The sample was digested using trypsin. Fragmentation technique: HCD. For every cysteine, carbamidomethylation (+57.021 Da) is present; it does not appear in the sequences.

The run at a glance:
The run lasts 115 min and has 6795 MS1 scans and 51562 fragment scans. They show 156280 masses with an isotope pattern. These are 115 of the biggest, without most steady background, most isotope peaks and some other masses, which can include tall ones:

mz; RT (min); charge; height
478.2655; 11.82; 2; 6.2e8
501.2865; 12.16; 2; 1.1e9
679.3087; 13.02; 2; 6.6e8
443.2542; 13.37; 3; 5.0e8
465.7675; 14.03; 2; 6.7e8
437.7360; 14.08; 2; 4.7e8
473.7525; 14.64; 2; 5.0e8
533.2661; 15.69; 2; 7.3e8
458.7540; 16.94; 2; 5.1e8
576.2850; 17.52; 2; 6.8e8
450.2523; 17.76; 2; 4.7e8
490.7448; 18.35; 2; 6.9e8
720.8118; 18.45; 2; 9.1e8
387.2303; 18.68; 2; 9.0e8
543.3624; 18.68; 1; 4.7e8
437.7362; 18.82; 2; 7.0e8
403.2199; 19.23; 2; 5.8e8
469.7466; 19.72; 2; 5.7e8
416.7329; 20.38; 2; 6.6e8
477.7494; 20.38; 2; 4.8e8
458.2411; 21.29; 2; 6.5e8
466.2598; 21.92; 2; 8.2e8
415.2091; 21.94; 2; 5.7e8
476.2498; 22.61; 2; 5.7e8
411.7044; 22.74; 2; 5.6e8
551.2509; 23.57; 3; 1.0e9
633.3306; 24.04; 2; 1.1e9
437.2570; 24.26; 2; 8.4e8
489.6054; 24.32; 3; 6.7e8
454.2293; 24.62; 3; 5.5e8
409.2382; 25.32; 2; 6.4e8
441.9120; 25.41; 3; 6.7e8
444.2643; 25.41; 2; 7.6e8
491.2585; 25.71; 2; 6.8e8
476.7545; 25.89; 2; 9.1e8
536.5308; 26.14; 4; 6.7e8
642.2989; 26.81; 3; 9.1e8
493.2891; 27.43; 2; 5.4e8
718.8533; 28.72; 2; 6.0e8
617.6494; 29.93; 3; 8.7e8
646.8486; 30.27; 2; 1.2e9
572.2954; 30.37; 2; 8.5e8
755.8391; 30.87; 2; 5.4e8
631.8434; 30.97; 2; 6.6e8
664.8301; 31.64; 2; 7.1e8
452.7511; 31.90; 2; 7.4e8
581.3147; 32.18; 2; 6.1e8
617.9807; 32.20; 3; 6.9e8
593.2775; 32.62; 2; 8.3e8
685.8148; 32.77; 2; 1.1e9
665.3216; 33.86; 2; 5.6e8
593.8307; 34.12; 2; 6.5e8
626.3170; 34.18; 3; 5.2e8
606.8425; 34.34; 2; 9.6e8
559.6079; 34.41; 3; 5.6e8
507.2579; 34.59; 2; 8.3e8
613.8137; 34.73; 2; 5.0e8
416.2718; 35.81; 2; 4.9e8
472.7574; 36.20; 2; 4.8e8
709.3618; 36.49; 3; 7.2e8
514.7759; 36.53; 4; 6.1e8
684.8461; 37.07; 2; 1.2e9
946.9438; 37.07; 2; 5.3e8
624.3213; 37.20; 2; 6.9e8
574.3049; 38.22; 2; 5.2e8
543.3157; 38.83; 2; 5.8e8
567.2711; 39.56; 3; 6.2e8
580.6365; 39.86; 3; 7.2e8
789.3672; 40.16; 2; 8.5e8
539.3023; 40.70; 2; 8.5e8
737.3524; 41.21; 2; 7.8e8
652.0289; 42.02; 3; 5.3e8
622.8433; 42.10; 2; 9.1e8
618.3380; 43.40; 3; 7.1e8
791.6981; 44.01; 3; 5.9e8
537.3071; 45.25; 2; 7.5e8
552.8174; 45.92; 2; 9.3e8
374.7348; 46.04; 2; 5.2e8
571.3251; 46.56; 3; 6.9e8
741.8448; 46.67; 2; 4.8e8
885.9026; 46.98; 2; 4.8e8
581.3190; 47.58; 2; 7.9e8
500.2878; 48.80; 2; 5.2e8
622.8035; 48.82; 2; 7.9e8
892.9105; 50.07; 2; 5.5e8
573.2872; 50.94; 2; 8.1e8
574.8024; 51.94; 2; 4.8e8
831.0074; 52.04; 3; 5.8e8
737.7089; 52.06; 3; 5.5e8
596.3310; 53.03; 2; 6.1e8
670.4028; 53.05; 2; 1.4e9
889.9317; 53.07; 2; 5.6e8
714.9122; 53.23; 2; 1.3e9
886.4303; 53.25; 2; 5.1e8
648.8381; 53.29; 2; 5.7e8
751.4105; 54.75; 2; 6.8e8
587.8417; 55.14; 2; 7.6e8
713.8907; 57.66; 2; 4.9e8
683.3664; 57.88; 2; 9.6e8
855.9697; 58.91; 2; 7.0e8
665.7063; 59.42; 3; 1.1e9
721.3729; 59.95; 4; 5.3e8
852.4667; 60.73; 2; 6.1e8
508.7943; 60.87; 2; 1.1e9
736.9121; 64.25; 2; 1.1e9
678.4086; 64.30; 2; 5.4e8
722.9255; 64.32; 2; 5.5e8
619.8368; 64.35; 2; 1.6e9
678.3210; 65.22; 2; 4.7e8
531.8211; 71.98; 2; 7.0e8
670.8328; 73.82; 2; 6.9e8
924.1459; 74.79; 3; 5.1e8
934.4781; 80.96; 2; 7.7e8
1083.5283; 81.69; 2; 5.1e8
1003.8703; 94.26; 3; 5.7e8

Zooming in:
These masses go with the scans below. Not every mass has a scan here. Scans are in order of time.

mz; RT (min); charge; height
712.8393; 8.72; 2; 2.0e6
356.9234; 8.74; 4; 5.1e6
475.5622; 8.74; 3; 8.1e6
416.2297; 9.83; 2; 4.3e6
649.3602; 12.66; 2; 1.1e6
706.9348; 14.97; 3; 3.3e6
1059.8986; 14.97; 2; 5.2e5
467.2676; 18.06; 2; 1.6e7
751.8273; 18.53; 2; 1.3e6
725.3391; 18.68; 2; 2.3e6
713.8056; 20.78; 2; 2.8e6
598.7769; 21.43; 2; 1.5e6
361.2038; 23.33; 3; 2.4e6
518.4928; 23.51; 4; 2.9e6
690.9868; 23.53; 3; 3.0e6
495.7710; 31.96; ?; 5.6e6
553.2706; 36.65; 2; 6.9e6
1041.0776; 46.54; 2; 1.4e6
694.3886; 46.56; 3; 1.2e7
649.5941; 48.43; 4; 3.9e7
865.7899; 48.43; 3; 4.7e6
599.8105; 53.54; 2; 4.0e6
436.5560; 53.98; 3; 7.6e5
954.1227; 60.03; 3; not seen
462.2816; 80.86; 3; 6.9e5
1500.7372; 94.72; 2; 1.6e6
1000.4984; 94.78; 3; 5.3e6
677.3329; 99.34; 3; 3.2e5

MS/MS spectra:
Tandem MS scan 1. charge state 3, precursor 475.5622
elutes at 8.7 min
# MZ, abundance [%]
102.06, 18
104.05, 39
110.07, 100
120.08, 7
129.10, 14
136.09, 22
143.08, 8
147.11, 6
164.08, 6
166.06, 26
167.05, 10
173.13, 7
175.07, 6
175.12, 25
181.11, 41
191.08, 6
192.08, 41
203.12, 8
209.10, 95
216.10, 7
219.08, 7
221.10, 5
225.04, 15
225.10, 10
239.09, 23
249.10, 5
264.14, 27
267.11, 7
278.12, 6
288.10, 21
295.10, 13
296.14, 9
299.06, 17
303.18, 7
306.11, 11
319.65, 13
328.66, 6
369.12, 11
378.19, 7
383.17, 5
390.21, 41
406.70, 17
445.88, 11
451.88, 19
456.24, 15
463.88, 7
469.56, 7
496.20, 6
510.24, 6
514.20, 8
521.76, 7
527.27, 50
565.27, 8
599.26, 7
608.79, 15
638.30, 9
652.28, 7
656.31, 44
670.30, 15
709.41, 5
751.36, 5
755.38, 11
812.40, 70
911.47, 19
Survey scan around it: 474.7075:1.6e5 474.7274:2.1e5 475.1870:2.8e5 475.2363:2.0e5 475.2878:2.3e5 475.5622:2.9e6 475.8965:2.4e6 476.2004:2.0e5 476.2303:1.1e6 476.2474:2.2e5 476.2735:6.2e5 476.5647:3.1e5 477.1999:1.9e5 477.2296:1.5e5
Assigned peaks:
  175.12 y1 +R
  303.18 y2 +Q
  390.21 y3 +S
  527.27 y4 +H
  264.14 y4^2+
  656.31 y5 +E
  328.66 y5^2+
  755.38 y6 +V
  378.19 y6^2+
  812.40 y7 +G
  406.70 y7^2+
  911.47 y8 +V
  456.24 y8^2+
  521.76 y9^2+ +M
  565.27 y10^2+ +S
  608.79 y11^2+ +S
  451.88 y12^3+ +H
  209.10 b2 +AH
  296.14 b3 +S
  383.17 b4 +S
  514.20 b5 +M
  670.30 b7 +VG
  510.24 y4-NH3
  638.30 y5-H2O
  319.65 y5-H2O^2+
  278.12 b3-H2O
  496.20 b5-H2O
  652.28 b7-H2O
  181.11 a2
  469.56 parent-H2O^3+
  175.07 internal-SS
  191.08 internal-SM-CO
  216.10 internal-SQ
  219.08 internal-SM
  225.10 internal-HS
  249.10 internal-EH-H2O
  267.11 internal-EH
  288.10 internal-SSM-H2O
  306.11 internal-SSM
  102.06 E immonium
  104.05 M immonium
  110.07 H immonium
Match: AHSSMVGVEHSQR
ID confidence: secure

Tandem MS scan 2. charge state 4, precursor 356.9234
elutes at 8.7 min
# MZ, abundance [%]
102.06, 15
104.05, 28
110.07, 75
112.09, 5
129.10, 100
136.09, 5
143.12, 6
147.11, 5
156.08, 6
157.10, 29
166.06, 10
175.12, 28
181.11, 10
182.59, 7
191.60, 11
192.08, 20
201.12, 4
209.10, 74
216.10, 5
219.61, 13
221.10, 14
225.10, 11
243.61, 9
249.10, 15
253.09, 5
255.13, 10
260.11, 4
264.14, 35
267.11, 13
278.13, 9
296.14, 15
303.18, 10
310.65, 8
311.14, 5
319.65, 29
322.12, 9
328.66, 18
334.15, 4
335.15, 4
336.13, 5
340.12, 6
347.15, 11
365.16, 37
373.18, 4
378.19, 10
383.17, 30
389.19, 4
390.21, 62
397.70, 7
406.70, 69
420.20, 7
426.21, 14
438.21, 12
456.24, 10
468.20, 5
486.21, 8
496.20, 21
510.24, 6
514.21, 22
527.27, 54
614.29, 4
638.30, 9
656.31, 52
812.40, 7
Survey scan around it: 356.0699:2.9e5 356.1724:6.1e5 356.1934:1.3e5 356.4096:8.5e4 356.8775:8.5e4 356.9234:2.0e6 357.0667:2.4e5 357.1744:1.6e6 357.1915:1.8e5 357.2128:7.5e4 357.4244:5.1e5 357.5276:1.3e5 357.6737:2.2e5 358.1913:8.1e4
The same neutral mass as scan 1, in a different charge state and at about the same time. Shared peaks include scan 1's y4, y4^2+, y5, y5^2+, y6^2+, y7, y7^2+ and y8^2+.
Assigned peaks:
  175.12 y1 +R
  303.18 y2 +Q
  390.21 y3 +S
  527.27 y4 +H
  264.14 y4^2+
  656.31 y5 +E
  328.66 y5^2+
  378.19 y6^2+ +V
  812.40 y7 +G
  406.70 y7^2+
  456.24 y8^2+ +V
  209.10 b2 +AH
  296.14 b3 +S
  383.17 b4 +S
  514.21 b5 +M
  373.18 y3-NH3
  510.24 y4-NH3
  255.13 y4-H2O^2+
  638.30 y5-H2O
  319.65 y5-H2O^2+
  397.70 y7-H2O^2+
  278.13 b3-H2O
  365.16 b4-H2O
  496.20 b5-H2O
  181.11 a2
  486.21 a5
  129.10 internal-VG-CO
  157.10 internal-VG
  216.10 internal-SQ
  225.10 internal-HS
  249.10 internal-EH-H2O
  267.11 internal-EH
  102.06 E immonium
  104.05 M immonium
  110.07 H immonium
  112.09 R-NH3 immonium
Match: AHSSMVGVEHSQR
ID confidence: secure

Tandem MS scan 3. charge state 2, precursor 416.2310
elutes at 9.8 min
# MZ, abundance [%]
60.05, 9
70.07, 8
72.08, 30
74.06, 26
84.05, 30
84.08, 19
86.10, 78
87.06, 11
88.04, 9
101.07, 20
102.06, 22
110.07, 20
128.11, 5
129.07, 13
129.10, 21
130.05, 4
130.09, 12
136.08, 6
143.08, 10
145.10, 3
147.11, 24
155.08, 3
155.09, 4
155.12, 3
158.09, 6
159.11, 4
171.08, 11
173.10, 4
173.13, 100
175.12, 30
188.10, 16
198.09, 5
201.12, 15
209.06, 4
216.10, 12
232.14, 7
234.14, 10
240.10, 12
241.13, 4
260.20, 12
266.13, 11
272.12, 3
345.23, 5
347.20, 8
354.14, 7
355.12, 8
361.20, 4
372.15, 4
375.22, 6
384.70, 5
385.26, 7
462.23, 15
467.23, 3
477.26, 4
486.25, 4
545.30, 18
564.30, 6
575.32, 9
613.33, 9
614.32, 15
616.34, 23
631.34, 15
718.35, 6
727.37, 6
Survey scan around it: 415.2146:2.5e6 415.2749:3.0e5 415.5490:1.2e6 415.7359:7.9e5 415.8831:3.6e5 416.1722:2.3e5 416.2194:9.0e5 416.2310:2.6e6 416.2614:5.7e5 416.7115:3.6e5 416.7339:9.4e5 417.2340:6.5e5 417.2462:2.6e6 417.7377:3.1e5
Assigned peaks:
  147.11 y1 +K
  260.20 y2 +I
  375.22 y3 +D
  631.34 y5 +QQ
  201.12 b2 +TV
  129.10 y1-H2O
  130.09 y1-NH3
  486.25 y4-NH3
  613.33 y5-H2O
  614.32 y5-NH3
  74.06 a1
  173.13 a2
  372.15 internal-QQD
  72.08 V immonium
  84.05 Q-NH3 immonium
  84.08 K-NH3 immonium
  86.10 L/I immonium
  88.04 D immonium
  101.07 Q immonium
Match: TVQQDIK
ID confidence: probable

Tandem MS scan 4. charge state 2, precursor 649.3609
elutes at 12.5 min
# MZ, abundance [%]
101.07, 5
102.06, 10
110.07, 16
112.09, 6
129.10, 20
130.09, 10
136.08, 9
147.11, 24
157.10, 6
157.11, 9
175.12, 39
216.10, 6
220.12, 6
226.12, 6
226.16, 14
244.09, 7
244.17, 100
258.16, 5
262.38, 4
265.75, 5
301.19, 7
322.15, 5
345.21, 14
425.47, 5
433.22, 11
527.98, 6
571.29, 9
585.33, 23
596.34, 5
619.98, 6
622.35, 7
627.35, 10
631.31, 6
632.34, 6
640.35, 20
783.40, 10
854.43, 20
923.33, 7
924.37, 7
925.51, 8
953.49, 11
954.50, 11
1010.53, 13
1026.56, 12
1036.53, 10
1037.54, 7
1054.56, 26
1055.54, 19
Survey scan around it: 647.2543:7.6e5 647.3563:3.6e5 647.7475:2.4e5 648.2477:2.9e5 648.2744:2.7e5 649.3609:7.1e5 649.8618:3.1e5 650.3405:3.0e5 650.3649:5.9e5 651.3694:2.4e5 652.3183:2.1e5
Assigned peaks:
  147.11 y1 +K
  244.17 y2 +P
  345.21 y3 +T
  783.40 b7
  854.43 b8 +A
  1054.56 b10 +VT
  129.10 y1-H2O
  130.09 y1-NH3
  226.16 y2-H2O
  1026.56 y10-H2O
  640.35 parent-H2O^2+
  102.06 E immonium
  112.09 R-NH3 immonium
Match: RPVAETEAVTPK
ID confidence: probable

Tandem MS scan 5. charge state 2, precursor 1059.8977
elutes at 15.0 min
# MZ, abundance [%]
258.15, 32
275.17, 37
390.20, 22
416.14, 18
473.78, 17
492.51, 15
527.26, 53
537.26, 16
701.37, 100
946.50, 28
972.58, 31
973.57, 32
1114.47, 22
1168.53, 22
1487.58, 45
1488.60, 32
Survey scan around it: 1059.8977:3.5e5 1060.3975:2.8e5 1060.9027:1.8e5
Assigned peaks:
  275.17 y2 +QK
  390.20 y3 +D
  527.26 y4 +H
  1114.47 y9
  1487.58 y12 +DEE
  416.14 b4
  258.15 y2-NH3
Match: ADNDSEDEEEDDVEHDQK
ID confidence: probable

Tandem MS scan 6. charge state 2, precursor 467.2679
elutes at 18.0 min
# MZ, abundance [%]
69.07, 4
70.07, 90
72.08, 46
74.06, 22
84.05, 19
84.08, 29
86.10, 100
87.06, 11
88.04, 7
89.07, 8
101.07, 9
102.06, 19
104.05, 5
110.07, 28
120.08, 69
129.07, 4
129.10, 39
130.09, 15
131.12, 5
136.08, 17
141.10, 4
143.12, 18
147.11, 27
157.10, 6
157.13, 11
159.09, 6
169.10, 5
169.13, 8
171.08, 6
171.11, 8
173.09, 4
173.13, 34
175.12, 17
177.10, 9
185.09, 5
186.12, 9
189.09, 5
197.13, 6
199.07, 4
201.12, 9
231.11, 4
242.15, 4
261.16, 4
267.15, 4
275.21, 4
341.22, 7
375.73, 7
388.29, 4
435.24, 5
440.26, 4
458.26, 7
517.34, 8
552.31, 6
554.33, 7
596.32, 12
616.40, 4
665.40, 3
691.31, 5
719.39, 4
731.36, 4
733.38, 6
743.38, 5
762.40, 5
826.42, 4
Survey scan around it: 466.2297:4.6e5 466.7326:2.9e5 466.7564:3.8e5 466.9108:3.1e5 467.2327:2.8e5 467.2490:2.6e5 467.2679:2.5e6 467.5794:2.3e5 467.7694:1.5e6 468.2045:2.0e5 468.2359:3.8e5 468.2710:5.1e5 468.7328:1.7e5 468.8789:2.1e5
Assigned peaks:
  147.11 y1 +K
  388.29 y3 +KL
  517.34 y4 +E
  616.40 y5 +V
  129.10 y1-H2O
  130.09 y1-NH3
  199.07 b2-H2O
  102.06 a1
  189.09 a2
  458.26 parent-H2O^2+
  72.08 V immonium
  74.06 T immonium
  84.05 E-H2O immonium
  84.08 K-NH3 immonium
  86.10 L/I immonium
Match: ESTVEKLK
ID confidence: uncertain
Other possibilities: MVWELKK, uncertain
More than one peptide fits the precursor and some of the fragments.

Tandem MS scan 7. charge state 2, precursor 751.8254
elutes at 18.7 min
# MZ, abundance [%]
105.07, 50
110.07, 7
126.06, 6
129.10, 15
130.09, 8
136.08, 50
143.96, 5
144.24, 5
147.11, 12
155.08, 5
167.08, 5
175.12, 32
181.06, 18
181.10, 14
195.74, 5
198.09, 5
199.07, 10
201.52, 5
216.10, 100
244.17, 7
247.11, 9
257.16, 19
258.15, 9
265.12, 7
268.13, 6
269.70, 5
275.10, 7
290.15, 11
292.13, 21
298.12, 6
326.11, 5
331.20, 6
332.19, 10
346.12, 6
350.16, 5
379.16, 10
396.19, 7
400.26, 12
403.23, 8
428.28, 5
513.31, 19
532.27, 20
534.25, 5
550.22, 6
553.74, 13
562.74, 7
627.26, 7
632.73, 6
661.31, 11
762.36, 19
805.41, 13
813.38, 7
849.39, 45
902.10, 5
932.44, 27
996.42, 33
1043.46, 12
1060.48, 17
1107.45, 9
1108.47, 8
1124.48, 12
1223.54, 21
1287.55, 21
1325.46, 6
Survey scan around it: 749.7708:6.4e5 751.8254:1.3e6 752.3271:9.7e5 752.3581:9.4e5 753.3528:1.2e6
Assigned peaks:
  175.12 y1 +R
  290.15 y2 +D
  403.23 y3 +I
  532.27 y4 +E
  661.31 y5 +E
  762.36 y6 +T
  849.39 y7 +S
  996.42 y8 +M(+15.99)
  1124.48 y9 +Q
  562.74 y9^2+
  1287.55 y10 +Y
  216.10 b2 +SQ
  379.16 b3 +Y
  1060.48 y9-CH4SO
  1107.45 y9-NH3
  553.74 y9-H2O^2+
  1223.54 y10-CH4SO
  198.09 b2-H2O
  199.07 b2-NH3
  292.13 internal-QY
  136.08 Y immonium
Match: SQYQM(+15.99)STEEIDR
ID confidence: secure

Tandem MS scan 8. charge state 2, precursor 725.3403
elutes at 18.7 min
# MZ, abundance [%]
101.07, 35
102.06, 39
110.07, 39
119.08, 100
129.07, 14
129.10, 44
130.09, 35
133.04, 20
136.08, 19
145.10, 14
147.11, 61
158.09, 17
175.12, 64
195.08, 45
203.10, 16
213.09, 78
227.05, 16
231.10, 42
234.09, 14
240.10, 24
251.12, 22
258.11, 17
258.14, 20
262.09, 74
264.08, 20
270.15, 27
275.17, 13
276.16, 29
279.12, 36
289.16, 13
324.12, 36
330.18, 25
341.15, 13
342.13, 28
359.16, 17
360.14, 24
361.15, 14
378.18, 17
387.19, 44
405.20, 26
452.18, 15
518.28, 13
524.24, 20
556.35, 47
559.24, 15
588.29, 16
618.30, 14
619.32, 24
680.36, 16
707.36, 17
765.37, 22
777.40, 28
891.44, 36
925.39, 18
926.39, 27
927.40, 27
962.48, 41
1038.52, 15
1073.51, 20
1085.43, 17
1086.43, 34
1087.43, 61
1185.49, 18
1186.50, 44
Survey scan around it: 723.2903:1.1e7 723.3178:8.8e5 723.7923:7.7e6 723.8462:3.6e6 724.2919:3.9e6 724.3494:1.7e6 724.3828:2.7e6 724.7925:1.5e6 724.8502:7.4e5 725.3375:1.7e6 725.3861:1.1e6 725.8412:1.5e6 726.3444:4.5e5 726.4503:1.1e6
Assigned peaks:
  147.11 y1 +K
  276.16 y2 +E
  405.20 y3 +E
  518.28 y4 +I
  777.40 y7 +GTT
  891.44 y8 +N
  962.48 y9 +A
  231.10 b2 +(+42.01)-ST
  360.14 b3 +E
  559.24 b5 +QA
  129.10 y1-H2O
  130.09 y1-NH3
  258.14 y2-H2O
  387.19 y3-H2O
  1073.51 y10-NH3
  213.09 b2-H2O
  342.13 b3-H2O
  102.06 a1
  203.10 a2
  341.15 internal-TEQ-H2O
  359.16 internal-TEQ
  101.07 Q immonium
Match: (+42.01)-STEQANGTTIEEK
ID confidence: secure

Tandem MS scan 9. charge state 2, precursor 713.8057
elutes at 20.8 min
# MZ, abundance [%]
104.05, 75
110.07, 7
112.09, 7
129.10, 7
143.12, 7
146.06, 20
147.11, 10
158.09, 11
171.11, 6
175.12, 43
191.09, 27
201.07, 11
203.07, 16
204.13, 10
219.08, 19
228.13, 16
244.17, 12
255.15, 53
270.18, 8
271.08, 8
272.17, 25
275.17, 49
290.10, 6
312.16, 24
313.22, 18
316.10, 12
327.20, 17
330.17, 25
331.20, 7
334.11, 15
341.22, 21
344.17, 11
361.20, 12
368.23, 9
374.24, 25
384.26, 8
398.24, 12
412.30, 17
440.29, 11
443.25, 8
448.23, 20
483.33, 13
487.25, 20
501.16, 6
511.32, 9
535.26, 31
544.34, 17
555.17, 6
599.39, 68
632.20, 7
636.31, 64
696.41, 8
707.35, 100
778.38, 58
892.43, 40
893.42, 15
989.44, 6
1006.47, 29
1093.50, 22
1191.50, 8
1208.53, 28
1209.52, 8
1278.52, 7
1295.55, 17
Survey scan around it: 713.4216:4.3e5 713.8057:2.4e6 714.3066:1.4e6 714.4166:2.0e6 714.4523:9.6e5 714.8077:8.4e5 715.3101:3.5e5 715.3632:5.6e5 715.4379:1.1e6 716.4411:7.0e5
Assigned peaks:
  175.12 y1 +R
  361.20 y2 +W
  448.23 y3 +S
  535.26 y4 +S
  636.31 y5 +T
  707.35 y6 +A
  778.38 y7 +A
  892.43 y8 +N
  1006.47 y9 +N
  1093.50 y10 +S
  1208.53 y11 +D
  1295.55 y12 +S
  219.08 b2 +MS
  334.11 b3 +D
  158.09 y1-NH3
  344.17 y2-NH3
  989.44 y9-NH3
  1191.50 y11-NH3
  201.07 b2-H2O
  316.10 b3-H2O
  632.20 b6-NH3
  191.09 a2
  203.07 internal-SD
  290.10 internal-SDS
  104.05 M immonium
  112.09 R-NH3 immonium
Match: MSDSNNAATSSWR
ID confidence: secure

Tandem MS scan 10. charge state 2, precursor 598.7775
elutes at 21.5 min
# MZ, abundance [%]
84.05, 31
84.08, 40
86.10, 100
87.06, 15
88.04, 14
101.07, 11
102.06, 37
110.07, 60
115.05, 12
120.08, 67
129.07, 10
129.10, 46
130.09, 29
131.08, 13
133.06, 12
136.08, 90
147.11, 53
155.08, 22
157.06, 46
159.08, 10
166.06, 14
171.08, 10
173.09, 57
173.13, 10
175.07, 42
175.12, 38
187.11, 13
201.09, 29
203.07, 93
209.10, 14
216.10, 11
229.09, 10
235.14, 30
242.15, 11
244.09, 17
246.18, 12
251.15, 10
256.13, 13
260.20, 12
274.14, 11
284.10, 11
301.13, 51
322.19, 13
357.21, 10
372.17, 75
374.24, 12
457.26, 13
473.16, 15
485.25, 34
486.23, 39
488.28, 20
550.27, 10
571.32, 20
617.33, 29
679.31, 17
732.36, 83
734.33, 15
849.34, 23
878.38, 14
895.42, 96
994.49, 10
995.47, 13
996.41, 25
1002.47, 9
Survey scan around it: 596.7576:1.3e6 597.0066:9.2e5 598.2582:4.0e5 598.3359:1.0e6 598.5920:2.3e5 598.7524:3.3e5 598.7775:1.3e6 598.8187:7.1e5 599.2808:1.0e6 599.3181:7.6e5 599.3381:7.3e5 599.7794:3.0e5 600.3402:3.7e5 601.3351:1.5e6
Assigned peaks:
  147.11 y1 +K
  260.20 y2 +L
  374.24 y3 +N
  488.28 y4 +N
  617.33 y5 +E
  732.36 y6 +D
  895.42 y7 +Y
  994.49 y8 +V
  203.07 b2 +SD
  129.10 y1-H2O
  130.09 y1-NH3
  357.21 y3-NH3
  878.38 y7-NH3
  175.07 a2
  274.14 a3
  473.16 internal-DENN
  84.05 E-H2O immonium
  84.08 K-NH3 immonium
  86.10 L/I immonium
  87.06 N immonium
  88.04 D immonium
  102.06 E immonium
  136.08 Y immonium
Match: SDVYDENNLK
ID confidence: secure

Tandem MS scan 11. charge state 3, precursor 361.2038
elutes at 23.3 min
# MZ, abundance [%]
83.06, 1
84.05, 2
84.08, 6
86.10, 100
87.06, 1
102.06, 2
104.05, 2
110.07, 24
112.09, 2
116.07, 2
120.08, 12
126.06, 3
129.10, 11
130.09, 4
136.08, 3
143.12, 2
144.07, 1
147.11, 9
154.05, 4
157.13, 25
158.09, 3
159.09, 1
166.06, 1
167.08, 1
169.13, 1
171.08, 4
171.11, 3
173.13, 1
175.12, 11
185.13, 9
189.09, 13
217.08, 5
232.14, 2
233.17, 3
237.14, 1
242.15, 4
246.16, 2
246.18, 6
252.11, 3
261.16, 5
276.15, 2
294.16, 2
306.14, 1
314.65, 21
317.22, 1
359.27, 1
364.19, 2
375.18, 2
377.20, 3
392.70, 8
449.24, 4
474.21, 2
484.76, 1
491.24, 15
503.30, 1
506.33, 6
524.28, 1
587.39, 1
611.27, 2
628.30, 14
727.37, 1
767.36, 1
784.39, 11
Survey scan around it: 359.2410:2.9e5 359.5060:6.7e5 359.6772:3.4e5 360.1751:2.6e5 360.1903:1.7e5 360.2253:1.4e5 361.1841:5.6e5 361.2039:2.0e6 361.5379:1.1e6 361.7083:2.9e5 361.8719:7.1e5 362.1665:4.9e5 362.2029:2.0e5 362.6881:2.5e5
Assigned peaks:
  175.12 y1 +R
  246.16 y2 +A
  377.20 y3 +M
  491.24 y4 +N
  628.30 y5 +H
  314.65 y5^2+
  727.37 y6 +V
  364.19 y6^2+
  784.39 y7 +G
  392.70 y7^2+
  449.24 y8^2+ +I
  484.76 y9^2+ +A
  185.13 b2 +LA
  158.09 y1-NH3
  474.21 y4-NH3
  611.27 y5-NH3
  306.14 y5-NH3^2+
  767.36 y7-NH3
  157.13 a2
  143.12 internal-IG-CO
  171.11 internal-IG
  237.14 internal-VH
  242.15 internal-AIG
  252.11 internal-HN
  294.16 internal-GVH
  86.10 L/I immonium
  87.06 N immonium
  104.05 M immonium
  110.07 H immonium
  112.09 R-NH3 immonium
Match: LAIGVHNMAR
ID confidence: probable

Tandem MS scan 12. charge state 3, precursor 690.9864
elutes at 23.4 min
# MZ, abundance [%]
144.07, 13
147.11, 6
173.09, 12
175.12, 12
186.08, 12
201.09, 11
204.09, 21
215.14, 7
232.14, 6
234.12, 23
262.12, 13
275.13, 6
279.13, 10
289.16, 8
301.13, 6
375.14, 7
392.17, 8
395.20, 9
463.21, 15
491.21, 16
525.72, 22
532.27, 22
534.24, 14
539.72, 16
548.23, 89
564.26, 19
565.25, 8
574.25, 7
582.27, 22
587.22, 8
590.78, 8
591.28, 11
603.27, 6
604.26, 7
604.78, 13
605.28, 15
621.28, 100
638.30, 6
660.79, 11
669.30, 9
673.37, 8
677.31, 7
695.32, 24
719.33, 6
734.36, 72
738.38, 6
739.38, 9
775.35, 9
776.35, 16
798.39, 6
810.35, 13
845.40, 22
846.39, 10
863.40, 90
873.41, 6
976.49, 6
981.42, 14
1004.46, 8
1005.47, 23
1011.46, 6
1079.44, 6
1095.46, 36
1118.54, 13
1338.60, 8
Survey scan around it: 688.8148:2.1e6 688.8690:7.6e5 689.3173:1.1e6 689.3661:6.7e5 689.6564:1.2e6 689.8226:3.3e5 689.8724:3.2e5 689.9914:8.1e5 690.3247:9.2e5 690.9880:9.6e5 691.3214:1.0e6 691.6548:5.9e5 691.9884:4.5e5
Assigned peaks:
  175.12 y1 +R
  232.14 y2 +G
  392.17 y3 +C
  463.21 y4 +A
  564.26 y5 +T
  621.28 y6 +G
  734.36 y7 +L
  863.40 y8 +E
  976.49 y9 +I
  605.28 y16^3+
  638.30 y17^3+ +V
  395.20 b4
  532.27 b5 +H
  695.32 b6 +Y
  810.35 b7 +N(+0.98)
  981.42 b9 +GN
  491.21 b9^2+
  1095.46 b10 +N
  548.23 b10^2+
  604.78 b11^2+ +I
  669.30 b12^2+ +E
  375.14 y3-NH3
  603.27 y6-H2O
  604.26 y6-NH3
  845.40 y8-H2O
  846.39 y8-NH3
  677.31 b6-H2O
  539.72 b10-NH3^2+
  660.79 b12-NH3^2+
  173.09 internal-TA
  275.13 internal-HH
  301.13 internal-HY
Match: TGVHHYN(+0.98)GNNIELGTACGR
ID confidence: probable

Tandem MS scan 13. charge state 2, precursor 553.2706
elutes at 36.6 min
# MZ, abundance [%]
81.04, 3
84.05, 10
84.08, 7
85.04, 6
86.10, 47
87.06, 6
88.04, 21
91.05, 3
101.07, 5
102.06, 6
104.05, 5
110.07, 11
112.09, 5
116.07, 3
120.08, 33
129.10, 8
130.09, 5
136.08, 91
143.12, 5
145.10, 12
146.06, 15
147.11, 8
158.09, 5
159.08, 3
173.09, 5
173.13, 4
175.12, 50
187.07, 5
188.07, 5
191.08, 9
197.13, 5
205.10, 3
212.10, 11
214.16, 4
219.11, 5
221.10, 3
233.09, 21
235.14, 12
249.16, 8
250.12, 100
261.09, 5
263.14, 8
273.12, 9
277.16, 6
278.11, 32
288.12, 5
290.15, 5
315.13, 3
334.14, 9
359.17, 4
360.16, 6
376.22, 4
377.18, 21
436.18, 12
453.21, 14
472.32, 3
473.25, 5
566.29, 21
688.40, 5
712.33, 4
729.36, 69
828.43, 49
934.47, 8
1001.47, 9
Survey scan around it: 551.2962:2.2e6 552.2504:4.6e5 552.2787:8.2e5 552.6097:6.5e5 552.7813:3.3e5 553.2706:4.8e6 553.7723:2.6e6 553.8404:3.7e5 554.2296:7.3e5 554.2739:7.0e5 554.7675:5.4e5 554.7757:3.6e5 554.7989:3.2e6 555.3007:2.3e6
Assigned peaks:
  175.12 y1 +R
  290.15 y2 +D
  453.21 y3 +Y
  566.29 y4 +L
  729.36 y5 +Y
  828.43 y6 +V
  278.11 b2 +NY
  377.18 b3 +V
  158.09 y1-NH3
  273.12 y2-NH3
  436.18 y3-NH3
  712.33 y5-NH3
  261.09 b2-NH3
  359.17 b3-H2O
  360.16 b3-NH3
  87.06 a1
  250.12 a2
  235.14 internal-YV-CO
  249.16 internal-YL-CO
  263.14 internal-YV
  277.16 internal-YL
  376.22 internal-VYL
  86.10 L/I immonium
  88.04 D immonium
  112.09 R-NH3 immonium
  136.08 Y immonium
Match: NYVYLYDR
ID confidence: secure

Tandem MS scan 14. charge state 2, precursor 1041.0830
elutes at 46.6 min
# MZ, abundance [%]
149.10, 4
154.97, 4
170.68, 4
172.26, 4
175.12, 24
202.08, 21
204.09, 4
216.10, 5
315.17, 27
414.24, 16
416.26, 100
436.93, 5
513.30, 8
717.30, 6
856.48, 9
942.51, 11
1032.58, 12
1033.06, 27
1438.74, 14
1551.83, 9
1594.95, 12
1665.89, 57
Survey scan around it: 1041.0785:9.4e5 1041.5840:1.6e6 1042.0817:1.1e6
Assigned peaks:
  175.12 y1 +R
  416.26 y4 +GAL
  942.51 y9
  202.08 b2 +SN
  315.17 b3 +L
  414.24 b4 +V
  513.30 b5 +V
  1665.89 b16
  1438.74 y14-NH3
  1551.83 y15-NH3
  216.10 internal-TN
Match: SNLVVIAATNRPNSIDGALR
ID confidence: probable

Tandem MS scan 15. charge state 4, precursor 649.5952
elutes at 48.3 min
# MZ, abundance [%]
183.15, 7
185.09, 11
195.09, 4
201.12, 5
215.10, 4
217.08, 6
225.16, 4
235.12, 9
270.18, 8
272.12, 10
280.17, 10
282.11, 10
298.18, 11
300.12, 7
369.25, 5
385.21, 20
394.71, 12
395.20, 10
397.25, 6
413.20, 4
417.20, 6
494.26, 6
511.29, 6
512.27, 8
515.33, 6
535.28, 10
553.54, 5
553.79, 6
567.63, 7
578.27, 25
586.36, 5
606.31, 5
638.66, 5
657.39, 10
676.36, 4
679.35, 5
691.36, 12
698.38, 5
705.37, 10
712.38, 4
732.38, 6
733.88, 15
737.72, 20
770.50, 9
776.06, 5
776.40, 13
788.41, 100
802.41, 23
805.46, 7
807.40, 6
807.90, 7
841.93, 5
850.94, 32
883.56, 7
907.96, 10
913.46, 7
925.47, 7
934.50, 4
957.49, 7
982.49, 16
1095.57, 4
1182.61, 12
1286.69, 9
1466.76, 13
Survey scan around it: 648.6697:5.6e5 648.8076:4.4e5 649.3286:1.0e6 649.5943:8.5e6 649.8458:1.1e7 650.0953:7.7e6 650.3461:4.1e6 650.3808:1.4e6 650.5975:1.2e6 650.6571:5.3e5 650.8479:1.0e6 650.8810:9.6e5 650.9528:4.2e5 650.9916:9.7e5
Assigned peaks:
  578.27 y6
  691.36 y7 +I
  788.41 y8 +P
  394.71 y8^2+
  925.47 y9 +H
  982.49 y10 +G
  1095.57 y11 +I
  1182.61 y12 +S
  705.37 y15^2+ +GAV
  1466.76 y16 +G
  733.88 y16^2+
  802.41 y17^2+ +H
  535.28 y17^3+
  850.94 y18^2+ +P
  567.63 y18^3+
  907.96 y19^2+ +N
  957.49 y20^2+ +V
  638.66 y20^3+
  676.36 y21^3+ +L
  737.72 y23^3+ +PS
  776.06 y24^3+ +D
  270.18 b3 +LGV
  385.21 b4 +D
  841.93 y18-H2O^2+
  185.09 internal-PS
  195.09 internal-HG
  201.12 internal-SL
  215.10 internal-VD
  235.12 internal-PH
  272.12 internal-GVD
  280.17 internal-PSL-H2O
  282.11 internal-DPS-H2O
  298.18 internal-PSL
  300.12 internal-DPS
  397.25 internal-PSLV
  413.20 internal-DPSL
  511.29 internal-PSLVN
  776.40 y24^3+ iso1
Match: LGVDPSLVNPHGGAVSIGHPIGMSGAR
ID confidence: secure

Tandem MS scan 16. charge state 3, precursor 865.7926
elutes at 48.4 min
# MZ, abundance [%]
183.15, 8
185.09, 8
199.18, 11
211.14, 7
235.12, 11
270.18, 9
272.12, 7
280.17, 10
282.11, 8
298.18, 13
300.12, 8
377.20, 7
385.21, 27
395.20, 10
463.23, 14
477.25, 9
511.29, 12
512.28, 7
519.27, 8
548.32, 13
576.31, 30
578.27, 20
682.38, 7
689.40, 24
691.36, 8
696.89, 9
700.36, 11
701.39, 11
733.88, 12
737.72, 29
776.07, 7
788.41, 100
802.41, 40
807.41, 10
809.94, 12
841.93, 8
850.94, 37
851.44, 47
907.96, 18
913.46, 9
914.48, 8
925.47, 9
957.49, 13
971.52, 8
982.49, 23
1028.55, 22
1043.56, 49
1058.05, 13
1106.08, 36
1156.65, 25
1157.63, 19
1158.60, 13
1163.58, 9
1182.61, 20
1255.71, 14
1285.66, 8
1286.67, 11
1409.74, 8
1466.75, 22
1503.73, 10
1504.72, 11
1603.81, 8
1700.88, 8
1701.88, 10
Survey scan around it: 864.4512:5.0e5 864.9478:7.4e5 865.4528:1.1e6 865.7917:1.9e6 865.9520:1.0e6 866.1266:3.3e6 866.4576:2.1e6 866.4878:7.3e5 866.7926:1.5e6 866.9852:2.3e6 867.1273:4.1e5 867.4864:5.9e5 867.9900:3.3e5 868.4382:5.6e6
Same neutral mass as scan 15, in a different charge state and at about the same time. Shared peaks include that scan's y12, y16, y16^2+, y17^2+, y18^2+, y19^2+, y20^2+ and y24^3+.
Assigned peaks:
  578.27 y6
  691.36 y7 +I
  788.41 y8 +P
  925.47 y9 +H
  982.49 y10 +G
  1182.61 y12 +SI
  1409.74 y15 +GAV
  1466.75 y16 +G
  733.88 y16^2+
  1603.81 y17 +H
  802.41 y17^2+
  1700.88 y18 +P
  850.94 y18^2+
  907.96 y19^2+ +N
  957.49 y20^2+ +V
  1106.08 y23^2+ +PSL
  776.07 y24^3+ +D
  270.18 b3 +LGV
  385.21 b4 +D
  682.38 b7 +PSL
  841.93 y18-H2O^2+
  185.09 internal-PS
  235.12 internal-PH
  272.12 internal-GVD
  280.17 internal-PSL-H2O
  282.11 internal-DPS-H2O
  298.18 internal-PSL
  300.12 internal-DPS
  511.29 internal-PSLVN
  519.27 internal-PHGGAV
  851.44 y18^2+ iso1
  1701.88 y18 iso1
Match: LGVDPSLVNPHGGAVSIGHPIGMSGAR
ID confidence: secure
Probable second peptide in the scan: LPEHVIPVVIEETEK (2+, m/z 866.48): b2 211.14, y3 377.20, b4 477.25, b5 576.31, b6 689.40, y9 1043.56, y10 1156.65, y11 1255.71

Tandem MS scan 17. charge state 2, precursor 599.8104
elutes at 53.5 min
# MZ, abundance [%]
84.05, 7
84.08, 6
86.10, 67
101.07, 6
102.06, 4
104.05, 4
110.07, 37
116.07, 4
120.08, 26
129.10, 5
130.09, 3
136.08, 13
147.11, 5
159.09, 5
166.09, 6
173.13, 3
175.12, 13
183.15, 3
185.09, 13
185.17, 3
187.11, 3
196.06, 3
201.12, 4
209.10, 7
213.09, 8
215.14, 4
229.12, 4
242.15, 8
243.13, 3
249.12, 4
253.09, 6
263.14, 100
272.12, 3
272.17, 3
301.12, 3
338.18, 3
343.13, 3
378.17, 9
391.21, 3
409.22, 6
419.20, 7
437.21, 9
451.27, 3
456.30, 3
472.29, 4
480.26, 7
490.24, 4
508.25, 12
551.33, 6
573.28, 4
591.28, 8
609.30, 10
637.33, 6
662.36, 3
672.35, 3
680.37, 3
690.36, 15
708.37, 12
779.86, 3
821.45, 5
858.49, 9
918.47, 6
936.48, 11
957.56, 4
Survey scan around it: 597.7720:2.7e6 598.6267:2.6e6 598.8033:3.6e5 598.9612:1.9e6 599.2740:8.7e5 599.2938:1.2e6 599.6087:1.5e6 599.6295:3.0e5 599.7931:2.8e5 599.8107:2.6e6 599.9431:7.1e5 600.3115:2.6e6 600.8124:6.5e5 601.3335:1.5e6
Assigned peaks:
  166.09 y1 +F
  263.14 y2 +P
  378.17 y3 +D
  437.21 b4
  508.25 b5 +A
  609.30 b6 +T
  708.37 b7 +V
  821.45 b8 +I
  936.48 b9 +D
  419.20 b4-H2O
  490.24 b5-H2O
  591.28 b6-H2O
  690.36 b7-H2O
  918.47 b9-H2O
  102.06 a1
  409.22 a4
  480.26 a5
  680.37 a7
  173.13 internal-TV-CO
  185.09 internal-DP-CO
  201.12 internal-TV
  209.10 internal-HA
  213.09 internal-DP
  229.12 internal-ID
  84.05 E-H2O immonium
  86.10 L/I immonium
  110.07 H immonium
  120.08 F immonium
Match: EGIHATVIDPF
ID confidence: secure

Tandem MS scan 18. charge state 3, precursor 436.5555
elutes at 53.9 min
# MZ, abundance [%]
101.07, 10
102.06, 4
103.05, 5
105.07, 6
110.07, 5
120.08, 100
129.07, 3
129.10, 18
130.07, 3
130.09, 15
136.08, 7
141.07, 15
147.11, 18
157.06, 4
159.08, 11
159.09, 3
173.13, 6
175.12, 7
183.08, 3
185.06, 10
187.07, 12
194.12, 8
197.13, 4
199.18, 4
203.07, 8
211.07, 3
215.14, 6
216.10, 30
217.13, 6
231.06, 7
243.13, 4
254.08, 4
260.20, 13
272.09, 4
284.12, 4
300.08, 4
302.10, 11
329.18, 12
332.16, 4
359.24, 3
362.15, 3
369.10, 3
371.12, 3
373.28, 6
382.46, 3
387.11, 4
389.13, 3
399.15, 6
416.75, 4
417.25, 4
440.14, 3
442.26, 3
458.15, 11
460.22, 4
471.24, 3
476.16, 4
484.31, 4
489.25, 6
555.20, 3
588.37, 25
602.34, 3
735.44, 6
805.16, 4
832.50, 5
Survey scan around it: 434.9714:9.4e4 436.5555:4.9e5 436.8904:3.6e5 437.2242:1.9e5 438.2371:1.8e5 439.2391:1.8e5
Assigned peaks:
  147.11 y1 +K
  260.20 y2 +L
  373.28 y3 +I
  588.37 y5 +SQ
  735.44 y6 +F
  416.75 y7^2+ +P
  187.07 b2 +AD
  302.10 b3 +D
  389.13 b4 +S
  476.16 b5 +S
  129.10 y1-H2O
  130.09 y1-NH3
  484.31 y4-NH3
  371.12 b4-H2O
  458.15 b5-H2O
  555.20 b6-H2O
  159.08 a2
  185.06 internal-DS-H2O
  203.07 internal-DS
  216.10 internal-SQ
  231.06 internal-DD
  329.18 internal-SQI
  332.16 internal-SPF
  442.26 internal-SQIL
  460.22 internal-PFSQ
  101.07 Q immonium
  120.08 F immonium
Match: ADDSSPFSQILK
ID confidence: secure

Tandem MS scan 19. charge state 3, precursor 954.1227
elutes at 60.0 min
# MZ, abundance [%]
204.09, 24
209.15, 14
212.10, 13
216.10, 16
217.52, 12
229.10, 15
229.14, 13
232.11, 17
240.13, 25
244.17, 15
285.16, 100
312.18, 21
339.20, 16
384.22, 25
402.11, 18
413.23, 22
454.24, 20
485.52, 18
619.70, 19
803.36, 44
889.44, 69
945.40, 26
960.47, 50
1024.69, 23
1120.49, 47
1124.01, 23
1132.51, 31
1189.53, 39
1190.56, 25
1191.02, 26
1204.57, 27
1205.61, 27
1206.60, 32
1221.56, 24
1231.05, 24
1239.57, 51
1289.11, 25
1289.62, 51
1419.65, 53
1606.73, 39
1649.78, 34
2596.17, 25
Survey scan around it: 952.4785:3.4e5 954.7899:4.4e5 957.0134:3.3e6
Assigned peaks:
  312.18 y2 +HR
  413.23 y3 +T
  889.44 y7
  960.47 y8 +A
  1419.65 y12
  803.36 y13^2+ +W
  1189.53 y19^2+
  285.16 b3 +GQV
  384.22 b4 +V
Match: GQVVVDWTEQLWSNEEAPNQHTHR
ID confidence: probable

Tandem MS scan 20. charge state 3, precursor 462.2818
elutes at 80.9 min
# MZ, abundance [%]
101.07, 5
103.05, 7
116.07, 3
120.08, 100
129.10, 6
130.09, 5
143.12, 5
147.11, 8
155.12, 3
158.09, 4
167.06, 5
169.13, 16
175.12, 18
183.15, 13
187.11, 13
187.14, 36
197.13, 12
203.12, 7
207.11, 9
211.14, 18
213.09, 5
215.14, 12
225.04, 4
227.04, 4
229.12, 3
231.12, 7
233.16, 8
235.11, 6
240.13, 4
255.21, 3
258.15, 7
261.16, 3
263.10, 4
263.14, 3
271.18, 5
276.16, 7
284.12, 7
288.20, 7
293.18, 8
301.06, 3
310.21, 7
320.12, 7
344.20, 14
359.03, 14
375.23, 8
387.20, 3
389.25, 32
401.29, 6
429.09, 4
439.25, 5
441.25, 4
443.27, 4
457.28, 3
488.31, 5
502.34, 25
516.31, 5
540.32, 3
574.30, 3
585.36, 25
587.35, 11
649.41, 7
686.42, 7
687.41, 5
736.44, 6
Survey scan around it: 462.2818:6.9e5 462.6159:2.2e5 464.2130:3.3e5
Assigned peaks:
  147.11 y1 +K
  276.16 y2 +E
  375.23 y3 +V
  488.31 y4 +L
  585.36 y5 +P
  293.18 y5^2+
  231.12 b2 +VM
  344.20 b3 +L
  441.25 b4 +P
  540.32 b5 +V
  129.10 y1-H2O
  130.09 y1-NH3
  258.15 y2-H2O
  203.12 a2
  310.21 internal-LPV
  439.25 internal-PLVE
  120.08 F immonium
Match: VMLPVFLPLVEK
ID confidence: secure
Probable second peptide in the scan: TLFDGLSFITIR (3+, m/z 461.59): y1 175.12, b2 215.14, y2 288.20, y3 389.25, y4 502.34, y5 649.41, y6 736.44

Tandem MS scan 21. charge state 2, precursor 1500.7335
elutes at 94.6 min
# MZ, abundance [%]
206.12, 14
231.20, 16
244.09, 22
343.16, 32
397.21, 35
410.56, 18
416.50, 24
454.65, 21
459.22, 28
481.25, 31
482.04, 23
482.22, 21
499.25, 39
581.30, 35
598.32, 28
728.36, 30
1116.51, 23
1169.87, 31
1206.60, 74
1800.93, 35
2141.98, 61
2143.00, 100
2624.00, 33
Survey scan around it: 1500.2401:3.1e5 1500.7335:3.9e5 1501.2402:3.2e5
Assigned peaks:
  1206.60 y12
  2143.00 y20
  244.09 b2 +EN
  343.16 b3 +V
  499.25 b5 +VG
  598.32 b6 +V
  482.22 b5-NH3
  581.30 b6-NH3
  728.36 b7-NH3
  459.22 internal-PVFD
Match: ENVVGVFLPVFDAYQ(+0.98)DGPDAYDLTGLGK
ID confidence: uncertain
Other possibilities: ENVVGVFLPVFDAYQDGPDAYDLTGLGK picked at isotope +1, outside chance
A deamidated peptide is hard to tell from a heavier isotope of the unmodified one.

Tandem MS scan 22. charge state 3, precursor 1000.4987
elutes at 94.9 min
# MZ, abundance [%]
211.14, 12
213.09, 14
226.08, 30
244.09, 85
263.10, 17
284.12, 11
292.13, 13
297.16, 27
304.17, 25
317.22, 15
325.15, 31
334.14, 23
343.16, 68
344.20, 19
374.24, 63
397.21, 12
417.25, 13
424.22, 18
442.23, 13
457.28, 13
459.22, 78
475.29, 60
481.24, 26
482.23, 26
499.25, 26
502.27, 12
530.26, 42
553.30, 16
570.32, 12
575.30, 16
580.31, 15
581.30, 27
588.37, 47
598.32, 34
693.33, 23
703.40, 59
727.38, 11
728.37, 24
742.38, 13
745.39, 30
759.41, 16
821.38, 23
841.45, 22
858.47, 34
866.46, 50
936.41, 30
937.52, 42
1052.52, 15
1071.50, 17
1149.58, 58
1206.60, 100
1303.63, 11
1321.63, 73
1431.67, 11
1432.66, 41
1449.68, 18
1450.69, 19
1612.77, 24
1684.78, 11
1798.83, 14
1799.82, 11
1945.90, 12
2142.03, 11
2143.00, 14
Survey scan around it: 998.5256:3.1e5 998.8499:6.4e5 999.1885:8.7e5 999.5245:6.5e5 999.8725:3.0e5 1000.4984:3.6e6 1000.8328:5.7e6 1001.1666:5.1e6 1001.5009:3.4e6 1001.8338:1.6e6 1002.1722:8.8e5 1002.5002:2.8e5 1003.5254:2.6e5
Assigned peaks:
  317.22 y3 +LGK
  374.24 y4 +G
  475.29 y5 +T
  588.37 y6 +L
  703.40 y7 +D
  866.46 y8 +Y
  1052.52 y10 +DA
  1149.58 y11 +P
  575.30 y11^2+
  1206.60 y12 +G
  1321.63 y13 +D
  1449.68 y14 +Q
  1612.77 y15 +Y
  1798.83 y17 +DA
  1945.90 y18 +F
  1071.50 y20^2+ +PV
  244.09 b2 +EN
  343.16 b3 +V
  442.23 b4 +V
  499.25 b5 +G
  598.32 b6 +V
  745.39 b7 +F
  858.47 b8 +L
  457.28 y5-H2O
  1303.63 y13-H2O
  1431.67 y14-H2O
  1432.66 y14-NH3
  226.08 b2-H2O
  325.15 b3-H2O
  424.22 b4-H2O
  481.24 b5-H2O
  482.23 b5-NH3
  580.31 b6-H2O
  581.30 b6-NH3
  727.38 b7-H2O
  728.37 b7-NH3
  841.45 b8-NH3
  211.14 internal-LP
  213.09 internal-PD
  263.10 internal-FD
  284.12 internal-PDA
  292.13 internal-YQ
  304.17 internal-GVF
  334.14 internal-FDA
  344.20 internal-PVF
  417.25 internal-GVFL
  459.22 internal-PVFD
  530.26 internal-PVFDA
  693.33 internal-PVFDAY
  1450.69 y14 iso1
Match: ENVVGVFLPVFDAYQDGPDAYDLTGLGK
ID confidence: secure

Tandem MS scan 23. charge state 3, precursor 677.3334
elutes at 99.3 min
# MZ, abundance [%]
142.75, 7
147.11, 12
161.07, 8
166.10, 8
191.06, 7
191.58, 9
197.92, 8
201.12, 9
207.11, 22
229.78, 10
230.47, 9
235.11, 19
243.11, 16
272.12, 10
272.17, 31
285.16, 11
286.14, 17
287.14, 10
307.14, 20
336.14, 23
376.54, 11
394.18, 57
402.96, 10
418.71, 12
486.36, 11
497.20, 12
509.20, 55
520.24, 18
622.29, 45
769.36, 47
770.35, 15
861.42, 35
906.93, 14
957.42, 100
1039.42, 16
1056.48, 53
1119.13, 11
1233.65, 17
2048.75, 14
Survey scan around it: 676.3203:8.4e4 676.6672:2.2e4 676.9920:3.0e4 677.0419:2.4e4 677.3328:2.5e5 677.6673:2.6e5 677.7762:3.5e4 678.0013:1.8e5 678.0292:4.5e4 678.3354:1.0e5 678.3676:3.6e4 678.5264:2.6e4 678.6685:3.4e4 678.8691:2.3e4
Assigned peaks:
  147.11 y1 +K
  307.14 y2 +C
  394.18 y3 +S
  509.20 y4 +D
  622.29 y5 +I
  769.36 y6 +F
  957.42 y8 +GM
  1056.48 y9 +V
  235.11 b2 +FS
  520.24 b5 +IGD
  861.42 b8 +VNQ
  207.11 a2
  201.12 internal-SI
  243.11 internal-NQ
  272.12 internal-GDV
  286.14 internal-IGD
  336.14 internal-GMF
Match: FSIGDVNQLVGMFIDSCK
ID confidence: secure

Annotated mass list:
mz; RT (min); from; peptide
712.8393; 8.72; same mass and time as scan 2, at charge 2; AHSSMVGVEHSQR
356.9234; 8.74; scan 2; AHSSMVGVEHSQR
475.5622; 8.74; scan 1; AHSSMVGVEHSQR
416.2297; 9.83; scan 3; TVQQDIK
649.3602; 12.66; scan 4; RPVAETEAVTPK
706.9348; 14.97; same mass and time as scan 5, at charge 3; ADNDSEDEEEDDVEHDQK
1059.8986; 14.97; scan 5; ADNDSEDEEEDDVEHDQK
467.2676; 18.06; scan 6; ESTVEKLK (only a guess)
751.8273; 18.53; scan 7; SQYQM(+15.99)STEEIDR
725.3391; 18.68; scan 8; (+42.01)-STEQANGTTIEEK
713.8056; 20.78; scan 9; MSDSNNAATSSWR
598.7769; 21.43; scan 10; SDVYDENNLK
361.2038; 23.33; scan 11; LAIGVHNMAR
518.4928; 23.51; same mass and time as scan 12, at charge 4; TGVHHYN(+0.98)GNNIELGTACGR
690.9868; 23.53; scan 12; TGVHHYN(+0.98)GNNIELGTACGR
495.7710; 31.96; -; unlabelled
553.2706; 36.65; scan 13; NYVYLYDR
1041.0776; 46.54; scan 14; SNLVVIAATNRPNSIDGALR
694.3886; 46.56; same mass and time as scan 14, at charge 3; SNLVVIAATNRPNSIDGALR
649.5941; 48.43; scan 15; LGVDPSLVNPHGGAVSIGHPIGMSGAR
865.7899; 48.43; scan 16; LGVDPSLVNPHGGAVSIGHPIGMSGAR
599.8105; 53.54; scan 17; EGIHATVIDPF
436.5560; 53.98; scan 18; ADDSSPFSQILK
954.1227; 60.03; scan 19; GQVVVDWTEQLWSNEEAPNQHTHR
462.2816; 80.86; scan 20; VMLPVFLPLVEK
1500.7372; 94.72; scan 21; ENVVGVFLPVFDAYQ(+0.98)DGPDAYDLTGLGK (only a guess)
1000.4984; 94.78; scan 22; ENVVGVFLPVFDAYQDGPDAYDLTGLGK
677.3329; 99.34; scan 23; FSIGDVNQLVGMFIDSCK